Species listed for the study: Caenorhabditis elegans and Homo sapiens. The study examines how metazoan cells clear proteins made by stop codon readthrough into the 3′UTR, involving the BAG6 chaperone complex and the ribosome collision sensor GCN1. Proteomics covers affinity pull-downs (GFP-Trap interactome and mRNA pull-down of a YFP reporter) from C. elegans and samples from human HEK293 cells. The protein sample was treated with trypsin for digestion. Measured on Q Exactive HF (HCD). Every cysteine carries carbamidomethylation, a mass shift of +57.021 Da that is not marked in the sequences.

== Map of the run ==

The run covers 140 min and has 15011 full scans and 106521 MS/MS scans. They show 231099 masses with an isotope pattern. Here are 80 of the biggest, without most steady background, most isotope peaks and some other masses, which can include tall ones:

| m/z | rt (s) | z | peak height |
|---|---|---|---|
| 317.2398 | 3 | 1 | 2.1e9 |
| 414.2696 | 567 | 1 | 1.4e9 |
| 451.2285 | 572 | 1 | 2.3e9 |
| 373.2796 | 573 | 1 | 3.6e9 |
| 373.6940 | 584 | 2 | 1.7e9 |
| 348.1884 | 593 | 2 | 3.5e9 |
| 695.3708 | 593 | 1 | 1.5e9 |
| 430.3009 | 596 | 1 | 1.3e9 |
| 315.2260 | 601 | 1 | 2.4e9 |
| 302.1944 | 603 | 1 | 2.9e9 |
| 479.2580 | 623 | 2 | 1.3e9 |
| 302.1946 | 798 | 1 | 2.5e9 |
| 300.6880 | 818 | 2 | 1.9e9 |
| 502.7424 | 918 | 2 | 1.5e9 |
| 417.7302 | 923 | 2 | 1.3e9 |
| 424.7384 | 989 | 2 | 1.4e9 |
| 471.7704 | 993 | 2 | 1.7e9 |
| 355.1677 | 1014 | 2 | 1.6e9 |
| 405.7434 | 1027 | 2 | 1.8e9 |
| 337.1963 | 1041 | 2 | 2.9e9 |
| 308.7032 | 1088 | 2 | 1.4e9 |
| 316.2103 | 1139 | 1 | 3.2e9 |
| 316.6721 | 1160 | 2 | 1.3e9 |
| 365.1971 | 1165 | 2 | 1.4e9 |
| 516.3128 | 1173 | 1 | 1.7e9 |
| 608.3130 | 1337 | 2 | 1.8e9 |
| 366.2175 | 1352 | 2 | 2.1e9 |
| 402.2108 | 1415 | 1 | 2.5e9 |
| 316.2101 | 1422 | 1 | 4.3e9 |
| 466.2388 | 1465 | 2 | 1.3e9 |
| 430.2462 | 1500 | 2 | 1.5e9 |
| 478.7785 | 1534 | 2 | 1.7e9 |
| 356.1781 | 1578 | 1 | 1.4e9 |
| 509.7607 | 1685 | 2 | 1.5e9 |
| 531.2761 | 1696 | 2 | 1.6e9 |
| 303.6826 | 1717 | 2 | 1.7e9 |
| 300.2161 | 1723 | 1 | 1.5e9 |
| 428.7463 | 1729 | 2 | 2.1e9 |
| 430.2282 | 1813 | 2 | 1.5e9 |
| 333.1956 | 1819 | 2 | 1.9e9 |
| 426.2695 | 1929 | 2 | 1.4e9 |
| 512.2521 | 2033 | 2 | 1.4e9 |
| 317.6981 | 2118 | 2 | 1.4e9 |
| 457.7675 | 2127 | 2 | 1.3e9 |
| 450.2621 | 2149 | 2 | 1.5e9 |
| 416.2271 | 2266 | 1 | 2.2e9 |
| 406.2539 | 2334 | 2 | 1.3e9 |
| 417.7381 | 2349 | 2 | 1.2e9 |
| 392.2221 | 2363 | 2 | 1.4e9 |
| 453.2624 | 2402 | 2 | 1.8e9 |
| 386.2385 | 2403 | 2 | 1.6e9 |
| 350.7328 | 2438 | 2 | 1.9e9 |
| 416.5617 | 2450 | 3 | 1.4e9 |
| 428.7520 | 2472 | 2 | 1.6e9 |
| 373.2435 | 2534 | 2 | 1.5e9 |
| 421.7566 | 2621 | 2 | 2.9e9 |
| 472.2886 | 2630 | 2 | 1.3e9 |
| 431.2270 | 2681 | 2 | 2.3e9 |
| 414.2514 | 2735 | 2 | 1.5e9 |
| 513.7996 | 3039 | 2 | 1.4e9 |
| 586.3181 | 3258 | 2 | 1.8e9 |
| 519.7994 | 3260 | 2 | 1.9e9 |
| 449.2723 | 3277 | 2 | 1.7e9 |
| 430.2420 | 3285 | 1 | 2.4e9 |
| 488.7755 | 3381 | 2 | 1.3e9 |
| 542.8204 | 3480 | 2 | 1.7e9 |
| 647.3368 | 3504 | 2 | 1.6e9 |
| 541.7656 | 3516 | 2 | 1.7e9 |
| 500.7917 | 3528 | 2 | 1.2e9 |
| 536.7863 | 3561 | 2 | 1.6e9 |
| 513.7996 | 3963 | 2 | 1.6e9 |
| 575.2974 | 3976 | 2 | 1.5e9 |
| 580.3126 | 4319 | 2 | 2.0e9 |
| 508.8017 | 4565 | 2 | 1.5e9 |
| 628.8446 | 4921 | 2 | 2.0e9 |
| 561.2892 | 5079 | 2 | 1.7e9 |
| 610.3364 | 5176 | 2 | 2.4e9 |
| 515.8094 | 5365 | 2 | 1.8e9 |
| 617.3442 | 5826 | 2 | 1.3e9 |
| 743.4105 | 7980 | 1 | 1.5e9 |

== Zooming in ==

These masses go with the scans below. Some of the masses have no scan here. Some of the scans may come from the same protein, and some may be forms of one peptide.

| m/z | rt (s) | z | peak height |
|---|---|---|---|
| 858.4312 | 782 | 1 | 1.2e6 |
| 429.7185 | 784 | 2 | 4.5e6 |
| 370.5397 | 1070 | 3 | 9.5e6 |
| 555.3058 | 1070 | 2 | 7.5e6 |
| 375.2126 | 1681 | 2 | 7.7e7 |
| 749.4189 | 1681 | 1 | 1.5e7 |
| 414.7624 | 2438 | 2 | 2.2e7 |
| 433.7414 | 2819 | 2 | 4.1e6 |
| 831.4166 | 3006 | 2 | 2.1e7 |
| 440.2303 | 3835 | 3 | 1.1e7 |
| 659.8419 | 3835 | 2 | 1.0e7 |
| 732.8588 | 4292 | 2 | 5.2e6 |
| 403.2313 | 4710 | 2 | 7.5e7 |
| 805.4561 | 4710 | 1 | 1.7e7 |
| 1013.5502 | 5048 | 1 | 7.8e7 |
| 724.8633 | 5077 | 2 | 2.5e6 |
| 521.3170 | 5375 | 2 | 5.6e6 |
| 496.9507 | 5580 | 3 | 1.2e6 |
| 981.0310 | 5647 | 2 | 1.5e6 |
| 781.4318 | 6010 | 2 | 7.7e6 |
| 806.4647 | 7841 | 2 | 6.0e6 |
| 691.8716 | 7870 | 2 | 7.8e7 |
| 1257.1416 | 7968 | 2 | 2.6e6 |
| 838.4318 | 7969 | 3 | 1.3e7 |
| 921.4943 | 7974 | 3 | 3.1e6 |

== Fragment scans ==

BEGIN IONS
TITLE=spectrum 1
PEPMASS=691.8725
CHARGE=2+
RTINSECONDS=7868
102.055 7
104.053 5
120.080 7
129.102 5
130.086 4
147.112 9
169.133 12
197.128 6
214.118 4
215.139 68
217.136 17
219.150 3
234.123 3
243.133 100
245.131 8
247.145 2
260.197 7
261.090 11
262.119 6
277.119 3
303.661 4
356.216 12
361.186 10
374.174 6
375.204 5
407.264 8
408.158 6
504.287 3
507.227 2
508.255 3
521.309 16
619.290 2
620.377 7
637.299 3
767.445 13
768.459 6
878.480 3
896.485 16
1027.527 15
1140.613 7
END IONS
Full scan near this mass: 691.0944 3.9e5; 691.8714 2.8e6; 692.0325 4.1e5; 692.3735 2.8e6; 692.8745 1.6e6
Best hit: IEIMEFVNFLK (prob. 50%) / LEIMEFVNFLK (prob. 50%)
I/L variants: identical fragment masses.
Annotation, taking the likeliest candidate:
imm(E): 102.06
imm(M): 104.05
imm(F): 120.08
y1-H2O: 129.10
y1-NH3: 130.09
y1: 147.11
VN internal: 214.12
a2: 215.14
IM-CO internal: 217.14
FV-CO internal: 219.15
NF-CO internal: 234.12
b2: 243.13
IM internal: 245.13
FV internal: 247.15
y2: 260.20
ME internal: 261.09
NF internal: 262.12
EF internal: 277.12
b3: 356.22
FVN internal: 361.19
EIM internal: 374.17
NFL internal: 375.20
y3: 407.26
MEF internal: 408.16
MEFV internal: 507.23
FVNF internal: 508.26
y4: 521.31
y5: 620.38
y6: 767.45
y7-H2O: 878.48
y7: 896.49
y8: 1027.53
y9: 1140.61

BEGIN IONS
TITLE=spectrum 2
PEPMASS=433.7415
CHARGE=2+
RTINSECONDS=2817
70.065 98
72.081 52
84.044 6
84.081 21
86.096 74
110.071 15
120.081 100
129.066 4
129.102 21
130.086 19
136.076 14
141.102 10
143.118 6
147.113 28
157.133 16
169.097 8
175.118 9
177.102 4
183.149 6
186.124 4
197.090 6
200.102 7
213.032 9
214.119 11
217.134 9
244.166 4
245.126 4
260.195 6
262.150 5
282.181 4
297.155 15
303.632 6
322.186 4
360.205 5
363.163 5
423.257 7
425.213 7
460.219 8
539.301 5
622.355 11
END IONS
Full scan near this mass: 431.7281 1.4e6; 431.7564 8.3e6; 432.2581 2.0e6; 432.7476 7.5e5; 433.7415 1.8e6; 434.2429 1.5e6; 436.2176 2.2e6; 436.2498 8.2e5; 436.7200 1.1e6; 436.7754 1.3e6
Best hit: FPAQYLK (prob. 98%)
Annotation:
imm(P): 70.07
imm(Q-NH3): 84.04
imm(K-NH3): 84.08
imm(L/I): 86.10
imm(F): 120.08
y1-H2O: 129.10
y1-NH3: 130.09
imm(Y): 136.08
PA-CO internal: 141.10
y1: 147.11
PA internal: 169.10
AQ internal: 200.10
a2: 217.13
b2: 245.13
y2: 260.20
PAQ internal: 297.16
y6 2+: 360.21
AQY internal: 363.16
y3: 423.26
PAQY internal: 460.22
y5: 622.36

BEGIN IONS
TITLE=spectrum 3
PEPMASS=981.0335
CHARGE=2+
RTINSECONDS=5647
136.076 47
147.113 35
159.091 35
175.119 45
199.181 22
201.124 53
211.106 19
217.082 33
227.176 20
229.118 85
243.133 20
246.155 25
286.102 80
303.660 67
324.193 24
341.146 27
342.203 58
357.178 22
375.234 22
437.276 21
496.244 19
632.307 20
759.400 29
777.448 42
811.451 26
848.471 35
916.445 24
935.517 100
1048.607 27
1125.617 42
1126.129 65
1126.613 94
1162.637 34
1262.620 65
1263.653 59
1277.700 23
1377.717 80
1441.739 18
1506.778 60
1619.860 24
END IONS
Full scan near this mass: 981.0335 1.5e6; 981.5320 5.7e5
Best hit: EVLLENTNLSATTSLSLR (prob. 99%)
Annotation:
y1: 175.12
LL-CO internal: 199.18
a2: 201.12
b2-H2O: 211.11
LL internal: 227.18
b2: 229.12
LE internal: 243.13
b3-H2O: 324.19
b3: 342.20
LEN internal: 357.18
y3: 375.23
b4-H2O: 437.28
y7: 777.45
y9: 935.52
y10: 1048.61
y11: 1162.64
y13: 1377.72
y14: 1506.78
y15: 1619.86

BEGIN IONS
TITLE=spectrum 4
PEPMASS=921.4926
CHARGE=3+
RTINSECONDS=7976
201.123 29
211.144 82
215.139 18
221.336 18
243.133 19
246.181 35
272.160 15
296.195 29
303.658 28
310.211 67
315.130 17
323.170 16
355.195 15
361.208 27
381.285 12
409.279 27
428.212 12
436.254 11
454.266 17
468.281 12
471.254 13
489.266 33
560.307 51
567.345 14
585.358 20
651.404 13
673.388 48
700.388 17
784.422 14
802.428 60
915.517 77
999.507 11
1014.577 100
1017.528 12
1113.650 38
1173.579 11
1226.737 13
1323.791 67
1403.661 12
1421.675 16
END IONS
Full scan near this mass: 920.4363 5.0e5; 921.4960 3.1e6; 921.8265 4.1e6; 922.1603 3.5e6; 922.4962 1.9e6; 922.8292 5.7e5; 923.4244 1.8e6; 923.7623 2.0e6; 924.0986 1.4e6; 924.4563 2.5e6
Best hit: VTLSALDTSESSFTPLVVIELAQDVK (prob. 99%)
Annotation:
b2: 201.12
PL internal: 211.14
TL internal: 215.14
IE internal: 243.13
y2: 246.18
LSA internal: 272.16
b3-H2O: 296.20
PLV internal: 310.21
AQD internal: 315.13
y3: 361.21
PLVV internal: 409.28
LAQD internal: 428.21
b5-H2O: 454.27
y4-H2O: 471.25
y4: 489.27
y5: 560.31
b6-H2O: 567.35
b6: 585.36
PLVVIE internal: 651.40
y6: 673.39
b7: 700.39
y7-H2O: 784.42
y7: 802.43
y8: 915.52
b10-H2O: 999.51
y9: 1014.58
y10: 1113.65
y11: 1226.74
y12: 1323.79
b14-H2O: 1421.68

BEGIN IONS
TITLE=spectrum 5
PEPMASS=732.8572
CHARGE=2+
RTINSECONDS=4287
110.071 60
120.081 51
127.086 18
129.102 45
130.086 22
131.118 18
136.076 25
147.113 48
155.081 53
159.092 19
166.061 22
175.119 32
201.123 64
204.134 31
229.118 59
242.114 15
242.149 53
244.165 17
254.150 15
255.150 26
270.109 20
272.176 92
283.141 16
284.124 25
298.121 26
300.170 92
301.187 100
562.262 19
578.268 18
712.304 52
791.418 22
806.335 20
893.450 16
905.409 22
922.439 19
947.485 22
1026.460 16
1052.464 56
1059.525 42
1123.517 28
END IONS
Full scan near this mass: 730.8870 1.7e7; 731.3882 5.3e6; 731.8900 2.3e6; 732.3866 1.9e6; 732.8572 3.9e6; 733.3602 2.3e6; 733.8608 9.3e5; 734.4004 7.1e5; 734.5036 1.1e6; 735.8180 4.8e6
Best hit: DLLPGEYVQM[Oxidation]AGR (prob. 90%)
Annotation:
imm(Y): 136.08
y1: 175.12
a2: 201.12
b2: 229.12
y10 2+: 562.26
y5: 578.27
y9: 1026.46
y10-CH4SO: 1059.53
y10: 1123.52

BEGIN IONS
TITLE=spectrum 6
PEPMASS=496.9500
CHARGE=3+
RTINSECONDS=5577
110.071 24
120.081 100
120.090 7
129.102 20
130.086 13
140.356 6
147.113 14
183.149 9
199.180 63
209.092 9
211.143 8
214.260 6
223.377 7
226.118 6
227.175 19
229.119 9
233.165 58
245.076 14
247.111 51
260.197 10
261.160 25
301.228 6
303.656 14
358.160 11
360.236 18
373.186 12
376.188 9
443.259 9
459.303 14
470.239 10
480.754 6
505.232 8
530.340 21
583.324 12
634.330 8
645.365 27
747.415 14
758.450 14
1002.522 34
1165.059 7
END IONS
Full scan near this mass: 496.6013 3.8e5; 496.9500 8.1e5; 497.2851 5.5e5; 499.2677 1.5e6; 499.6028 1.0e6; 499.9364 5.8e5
Best hit: ILFIDEIDAVGRK (prob. 99%)
Annotation:
imm(F): 120.08
y1-H2O: 129.10
y1-NH3: 130.09
y1: 147.11
a2: 199.18
b2: 227.18
ID internal: 229.12
LF-CO internal: 233.17
DE internal: 245.08
LF internal: 261.16
IDE internal: 358.16
y3: 360.24
FID internal: 376.19
y4: 459.30
FIDE internal: 505.23
y5: 530.34
y6: 645.37
y7: 758.45
y9: 1002.52

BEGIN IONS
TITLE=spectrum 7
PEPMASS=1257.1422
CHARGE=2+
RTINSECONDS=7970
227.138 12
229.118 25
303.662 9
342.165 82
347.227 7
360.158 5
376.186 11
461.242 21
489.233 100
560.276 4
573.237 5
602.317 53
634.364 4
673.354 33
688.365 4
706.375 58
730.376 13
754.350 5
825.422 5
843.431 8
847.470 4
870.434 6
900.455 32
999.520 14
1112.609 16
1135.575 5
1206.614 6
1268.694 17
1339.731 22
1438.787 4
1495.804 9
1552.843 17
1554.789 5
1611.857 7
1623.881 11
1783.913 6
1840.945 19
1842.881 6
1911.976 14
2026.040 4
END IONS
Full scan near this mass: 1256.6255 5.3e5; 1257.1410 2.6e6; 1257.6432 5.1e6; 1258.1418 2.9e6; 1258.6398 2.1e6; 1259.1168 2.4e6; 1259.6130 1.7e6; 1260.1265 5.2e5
Best hit: [Acetyl]-ALDFLAGCAGGVAGVLVGHPFDTVK (prob. 99%)
Annotation:
b2: 227.14
LD internal: 229.12
b3: 342.17
y3: 347.23
LDF internal: 376.19
b4: 489.23
b5: 602.32
b6: 673.35
y6-H2O: 688.37
y6: 706.38
b7: 730.38
y7-H2O: 825.42
y7: 843.43
y8: 900.46
y9: 999.52
y10: 1112.61
y12: 1268.69
y13: 1339.73
y16: 1552.84
y17: 1623.88
y18: 1783.91
y19: 1840.95
y20: 1911.98

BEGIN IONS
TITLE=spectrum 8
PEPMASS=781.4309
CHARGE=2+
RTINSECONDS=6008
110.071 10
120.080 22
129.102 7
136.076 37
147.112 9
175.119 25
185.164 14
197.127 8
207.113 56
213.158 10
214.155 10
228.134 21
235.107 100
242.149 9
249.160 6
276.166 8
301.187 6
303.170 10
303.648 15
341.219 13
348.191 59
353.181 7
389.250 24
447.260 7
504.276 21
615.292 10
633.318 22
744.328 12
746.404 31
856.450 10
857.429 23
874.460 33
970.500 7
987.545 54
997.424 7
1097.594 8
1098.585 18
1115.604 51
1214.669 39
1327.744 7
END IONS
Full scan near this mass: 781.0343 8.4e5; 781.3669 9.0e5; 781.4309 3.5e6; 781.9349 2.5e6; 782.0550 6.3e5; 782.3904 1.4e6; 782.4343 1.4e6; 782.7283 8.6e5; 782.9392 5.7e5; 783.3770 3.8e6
Best hit: AYIVQLQIEDLTR (prob. 99%)
Annotation:
imm(Y): 136.08
y1: 175.12
IV-CO internal: 185.16
a2: 207.11
IV internal: 213.16
QL-CO internal: 214.16
VQ internal: 228.13
b2: 235.11
QL internal: 242.15
y2: 276.17
IVQ internal: 341.22
b3: 348.19
y3: 389.25
b4: 447.26
y4: 504.28
y5: 633.32
y6: 746.40
y7-H2O: 856.45
y7-NH3: 857.43
y7: 874.46
y8: 987.55
y9-H2O: 1097.59
y9-NH3: 1098.59
y9: 1115.60
y10: 1214.67
y11: 1327.74

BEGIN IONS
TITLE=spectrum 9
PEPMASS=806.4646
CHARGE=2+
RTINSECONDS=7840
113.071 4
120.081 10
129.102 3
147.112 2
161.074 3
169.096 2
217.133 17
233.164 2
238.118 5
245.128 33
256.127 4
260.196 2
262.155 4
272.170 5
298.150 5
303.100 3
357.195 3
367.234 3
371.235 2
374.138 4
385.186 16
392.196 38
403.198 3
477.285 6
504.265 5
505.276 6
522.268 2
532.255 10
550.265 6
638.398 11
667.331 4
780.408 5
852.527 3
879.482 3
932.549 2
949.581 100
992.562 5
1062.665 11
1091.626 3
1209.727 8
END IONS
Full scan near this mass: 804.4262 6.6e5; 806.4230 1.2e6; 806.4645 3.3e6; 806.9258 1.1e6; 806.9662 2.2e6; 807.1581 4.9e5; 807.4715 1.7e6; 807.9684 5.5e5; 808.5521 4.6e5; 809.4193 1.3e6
Best hit: SAPFFIPTIPGLVPR (prob. 99%)
Annotation:
imm(F): 120.08
AP internal: 169.10
PF-CO internal: 217.13
b3-H2O: 238.12
PF internal: 245.13
b3: 256.13
y2: 272.17
PGLV internal: 367.23
y3: 371.24
b4-H2O: 385.19
PFF internal: 392.20
b4: 403.20
PFFI internal: 505.28
a5: 522.27
b5-H2O: 532.26
b5: 550.27
y6: 638.40
y8: 852.53
y9-NH3: 932.55
y9: 949.58
y10: 1062.67
y11: 1209.73
Probable co-eluting peptide: GMGGAFVLVLYDEIK (2+, m/z 806.42): y1 147.11, y2 260.20, y4 504.27, y5 667.33, y6 780.41, y7 879.48, y8 992.56, y9 1091.63

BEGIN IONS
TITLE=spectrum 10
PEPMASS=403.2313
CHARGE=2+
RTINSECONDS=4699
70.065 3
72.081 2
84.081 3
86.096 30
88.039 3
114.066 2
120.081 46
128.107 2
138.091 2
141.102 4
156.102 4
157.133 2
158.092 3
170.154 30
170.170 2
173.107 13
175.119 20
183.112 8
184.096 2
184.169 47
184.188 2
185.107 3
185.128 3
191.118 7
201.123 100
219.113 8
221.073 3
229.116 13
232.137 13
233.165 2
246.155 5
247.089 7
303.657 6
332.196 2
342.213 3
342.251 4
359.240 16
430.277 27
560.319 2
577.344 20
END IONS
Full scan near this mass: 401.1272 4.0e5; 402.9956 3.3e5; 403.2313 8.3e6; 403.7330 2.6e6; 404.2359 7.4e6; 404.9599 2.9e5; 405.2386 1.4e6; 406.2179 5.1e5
Best hit: DLFALAR (prob. 99%)
Annotation:
imm(L/I): 86.10
a1: 88.04
imm(F): 120.08
AL-CO internal: 157.13
y1-NH3: 158.09
y1: 175.12
AL internal: 185.13
FA-CO internal: 191.12
a2: 201.12
FA internal: 219.11
b2: 229.12
y2: 246.16
LFA internal: 332.20
y3-NH3: 342.21
y3: 359.24
y4: 430.28
y5: 577.34

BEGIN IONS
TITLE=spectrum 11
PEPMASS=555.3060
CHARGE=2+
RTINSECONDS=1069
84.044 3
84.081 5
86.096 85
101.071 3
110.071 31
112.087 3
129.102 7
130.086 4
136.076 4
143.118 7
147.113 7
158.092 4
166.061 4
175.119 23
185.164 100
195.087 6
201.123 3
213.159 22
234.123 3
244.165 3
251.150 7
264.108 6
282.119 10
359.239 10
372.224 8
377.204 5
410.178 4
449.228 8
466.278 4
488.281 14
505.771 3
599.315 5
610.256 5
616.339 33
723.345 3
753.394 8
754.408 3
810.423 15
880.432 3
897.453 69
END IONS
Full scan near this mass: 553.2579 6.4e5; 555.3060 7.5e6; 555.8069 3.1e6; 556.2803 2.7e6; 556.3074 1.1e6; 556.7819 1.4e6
Best hit: VISGHQEALR (prob. 99%)
Annotation:
imm(E-H2O): 84.04
imm(L/I): 86.10
imm(Q): 101.07
imm(H): 110.07
imm(R-NH3): 112.09
y1-NH3: 158.09
y1: 175.12
a2: 185.16
GH internal: 195.09
IS internal: 201.12
b2: 213.16
SGH-H2O internal: 264.11
SGH internal: 282.12
y3: 359.24
y6 2+: 377.20
SGHQ internal: 410.18
y8 2+: 449.23
y4: 488.28
y9 2+: 505.77
y5-NH3: 599.32
y5: 616.34
y6: 753.39
y7: 810.42
y8-NH3: 880.43
y8: 897.45

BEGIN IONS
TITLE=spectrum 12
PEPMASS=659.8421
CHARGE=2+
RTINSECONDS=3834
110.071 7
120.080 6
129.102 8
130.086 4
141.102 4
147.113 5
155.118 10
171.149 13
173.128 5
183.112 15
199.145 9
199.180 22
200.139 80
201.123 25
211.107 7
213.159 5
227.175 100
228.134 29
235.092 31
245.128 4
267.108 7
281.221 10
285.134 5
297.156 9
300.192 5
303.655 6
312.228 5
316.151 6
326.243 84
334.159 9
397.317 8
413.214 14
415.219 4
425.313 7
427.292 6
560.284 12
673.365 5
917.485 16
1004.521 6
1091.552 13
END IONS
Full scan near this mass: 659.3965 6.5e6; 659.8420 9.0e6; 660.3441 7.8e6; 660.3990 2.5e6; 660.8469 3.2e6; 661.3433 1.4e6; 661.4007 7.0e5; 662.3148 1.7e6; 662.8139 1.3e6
Best hit: NLSSPFIFHEK (prob. 99%)
Annotation:
imm(H): 110.07
imm(F): 120.08
y1-H2O: 129.10
y1-NH3: 130.09
y1: 147.11
a2: 200.14
b2-NH3: 211.11
b2: 228.13
b3-H2O: 297.16
y3: 413.21
y4: 560.28
y5: 673.37
y7: 917.49
y8: 1004.52
y9: 1091.55

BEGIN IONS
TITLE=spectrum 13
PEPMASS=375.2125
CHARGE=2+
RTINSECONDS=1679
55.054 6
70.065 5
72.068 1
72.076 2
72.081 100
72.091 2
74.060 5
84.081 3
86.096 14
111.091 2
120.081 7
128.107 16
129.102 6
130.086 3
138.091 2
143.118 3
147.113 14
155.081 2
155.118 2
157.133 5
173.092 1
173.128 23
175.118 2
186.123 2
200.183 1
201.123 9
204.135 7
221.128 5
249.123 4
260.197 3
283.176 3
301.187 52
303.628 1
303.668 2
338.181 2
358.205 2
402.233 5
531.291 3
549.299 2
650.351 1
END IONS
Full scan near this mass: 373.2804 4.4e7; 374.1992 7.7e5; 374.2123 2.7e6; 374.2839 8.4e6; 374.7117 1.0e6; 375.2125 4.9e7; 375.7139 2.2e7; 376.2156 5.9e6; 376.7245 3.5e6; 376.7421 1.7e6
Best hit: VTFTPGK (prob. 99%)
Annotation:
imm(P): 70.07
imm(V): 72.08
imm(T): 74.06
imm(K-NH3): 84.08
imm(F): 120.08
y1-H2O: 129.10
y1-NH3: 130.09
y1: 147.11
PG internal: 155.08
a2: 173.13
y2-H2O: 186.12
b2: 201.12
y2: 204.14
TF-CO internal: 221.13
TF internal: 249.12
y3-H2O: 283.18
y3: 301.19
y4: 402.23
y5-H2O: 531.29
y5: 549.30
y6: 650.35

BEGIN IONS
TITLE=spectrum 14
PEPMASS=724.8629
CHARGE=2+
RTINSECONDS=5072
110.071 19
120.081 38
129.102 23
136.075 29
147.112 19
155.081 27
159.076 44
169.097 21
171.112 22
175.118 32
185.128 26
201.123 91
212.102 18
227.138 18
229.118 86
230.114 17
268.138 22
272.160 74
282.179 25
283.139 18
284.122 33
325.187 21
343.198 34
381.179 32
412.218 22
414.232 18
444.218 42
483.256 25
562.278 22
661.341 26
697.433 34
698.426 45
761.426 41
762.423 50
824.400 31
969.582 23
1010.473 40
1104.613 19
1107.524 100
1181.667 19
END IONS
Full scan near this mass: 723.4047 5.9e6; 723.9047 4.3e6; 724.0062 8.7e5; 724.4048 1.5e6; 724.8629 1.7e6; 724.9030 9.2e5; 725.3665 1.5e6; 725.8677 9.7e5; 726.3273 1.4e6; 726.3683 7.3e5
Compared with scan 5, this peptide measures about 15.99 Da lighter. Recurring here: that scan's b2 and y1. Moved by the same mass: that scan's y5 to 562.28, y9 to 1010.47, y10 to 1107.52.
Best hit: DLLPGEYVQMAGR (prob. 99%)
Annotation:
imm(Y): 136.08
y1: 175.12
a2: 201.12
b2: 229.12
PGE internal: 284.12
y5: 562.28
y6: 661.34
y7: 824.40
y9: 1010.47
y10: 1107.52

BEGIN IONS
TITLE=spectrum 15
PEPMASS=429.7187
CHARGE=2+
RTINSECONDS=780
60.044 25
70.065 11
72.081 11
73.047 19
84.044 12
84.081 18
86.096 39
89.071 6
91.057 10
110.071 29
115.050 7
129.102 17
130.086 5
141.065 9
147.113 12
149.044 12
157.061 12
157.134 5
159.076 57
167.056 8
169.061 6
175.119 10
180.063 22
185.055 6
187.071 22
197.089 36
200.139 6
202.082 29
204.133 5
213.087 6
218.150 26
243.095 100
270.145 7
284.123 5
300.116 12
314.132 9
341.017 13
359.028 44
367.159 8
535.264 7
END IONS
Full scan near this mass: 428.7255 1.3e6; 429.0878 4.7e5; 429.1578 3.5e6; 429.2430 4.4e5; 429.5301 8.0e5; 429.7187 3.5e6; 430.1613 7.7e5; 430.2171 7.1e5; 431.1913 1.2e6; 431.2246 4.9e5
Best hit: SNLNPDAK (prob. 90%)
Annotation:
a1: 60.04
imm(P): 70.07
imm(K-NH3): 84.08
imm(L/I): 86.10
y1-H2O: 129.10
y1-NH3: 130.09
y1: 147.11
b2-NH3: 185.06
y2-H2O: 200.14
b2: 202.08
y2: 218.15
PDA internal: 284.12

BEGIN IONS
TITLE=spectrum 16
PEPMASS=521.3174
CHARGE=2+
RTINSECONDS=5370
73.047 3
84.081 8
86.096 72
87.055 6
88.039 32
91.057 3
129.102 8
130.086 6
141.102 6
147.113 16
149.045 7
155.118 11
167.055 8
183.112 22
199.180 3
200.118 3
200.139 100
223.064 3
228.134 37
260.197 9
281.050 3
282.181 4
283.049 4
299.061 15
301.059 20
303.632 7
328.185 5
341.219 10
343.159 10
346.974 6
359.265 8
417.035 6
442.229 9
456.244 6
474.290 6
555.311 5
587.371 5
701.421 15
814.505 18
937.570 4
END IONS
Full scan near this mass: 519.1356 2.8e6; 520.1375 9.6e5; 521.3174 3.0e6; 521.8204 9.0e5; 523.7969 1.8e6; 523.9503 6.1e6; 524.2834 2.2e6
Best hit: NLLNLDVIK (prob. 98%)
Annotation:
imm(K-NH3): 84.08
imm(L/I): 86.10
a1: 87.06
imm(D): 88.04
y1-H2O: 129.10
y1-NH3: 130.09
y1: 147.11
a2: 200.14
b2: 228.13
y2: 260.20
LDV internal: 328.19
b3: 341.22
NLD internal: 343.16
y3: 359.27
NLDV internal: 442.23
LNLD internal: 456.24
y4: 474.29
y5: 587.37
y6: 701.42
y7: 814.51

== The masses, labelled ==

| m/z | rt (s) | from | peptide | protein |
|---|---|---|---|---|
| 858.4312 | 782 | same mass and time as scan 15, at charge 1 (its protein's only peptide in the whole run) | SNLNPDAK | PAIP2B (rests on one peptide) |
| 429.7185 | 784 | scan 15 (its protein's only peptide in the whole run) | SNLNPDAK | PAIP2B (rests on one peptide) |
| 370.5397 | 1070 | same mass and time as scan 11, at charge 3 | VISGHQEALR | MCAT |
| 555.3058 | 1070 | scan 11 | VISGHQEALR | MCAT |
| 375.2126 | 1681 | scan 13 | VTFTPGK | AFG3L2 |
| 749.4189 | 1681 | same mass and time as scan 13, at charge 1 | VTFTPGK | AFG3L2 |
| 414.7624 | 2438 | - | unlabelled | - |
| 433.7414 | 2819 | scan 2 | FPAQYLK | SKIC2 |
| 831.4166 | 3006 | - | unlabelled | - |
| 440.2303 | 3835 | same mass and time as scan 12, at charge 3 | NLSSPFIFHEK | SLC7A2 |
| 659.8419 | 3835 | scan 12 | NLSSPFIFHEK | SLC7A2 |
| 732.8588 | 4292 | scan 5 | DLLPGEYVQM[Oxidation]AGR | SKIC2 |
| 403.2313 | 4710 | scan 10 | DLFALAR | AFG3L2 |
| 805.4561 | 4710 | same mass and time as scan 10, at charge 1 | DLFALAR | AFG3L2 |
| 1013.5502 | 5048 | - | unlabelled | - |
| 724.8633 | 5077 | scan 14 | DLLPGEYVQMAGR | SKIC2 |
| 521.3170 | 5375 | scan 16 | NLLNLDVIK | WDR36 |
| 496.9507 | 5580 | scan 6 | ILFIDEIDAVGRK | AFG3L2 (or a close relative) |
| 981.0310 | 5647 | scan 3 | EVLLENTNLSATTSLSLR | SKIC2 |
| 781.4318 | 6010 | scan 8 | AYIVQLQIEDLTR | SF1 |
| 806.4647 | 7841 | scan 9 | SAPFFIPTIPGLVPR | WDR36 |
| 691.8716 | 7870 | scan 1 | IEIMEFVNFLK (I or L uncertain) | AFG3L2 (or a close relative) |
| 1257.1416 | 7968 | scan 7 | [Acetyl]-ALDFLAGCAGGVAGVLVGHPFDTVK | SLC25A29 |
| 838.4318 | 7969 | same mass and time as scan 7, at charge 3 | [Acetyl]-ALDFLAGCAGGVAGVLVGHPFDTVK | SLC25A29 |
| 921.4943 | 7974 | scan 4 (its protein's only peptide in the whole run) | VTLSALDTSESSFTPLVVIELAQDVK | ANO10 (rests on one peptide) |

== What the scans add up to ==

- Scans 1, 6, 10 and 13: 4 peptides of Mitochondrial inner membrane m-AAA protease component AFG3L2 (AFG3L2, Q9Y4W6, Homo sapiens). These scans cover residues 198-204, 318-328, 391-397 and 403-415 of its 797 residues. 2 of the peptides could also come from a close relative.
- Scans 2, 3, 5 and 14: 3 peptides of Superkiller complex protein 2 (SKIC2, Q15477, Homo sapiens). These scans cover residues 118-135, 691-703 and 1020-1026 of its 1246 residues.
- Scans 9 and 16: 2 peptides of WD repeat-containing protein 36 (WDR36, Q8NI36, Homo sapiens). These scans cover residues 708-716 and 730-744 of its 895 residues.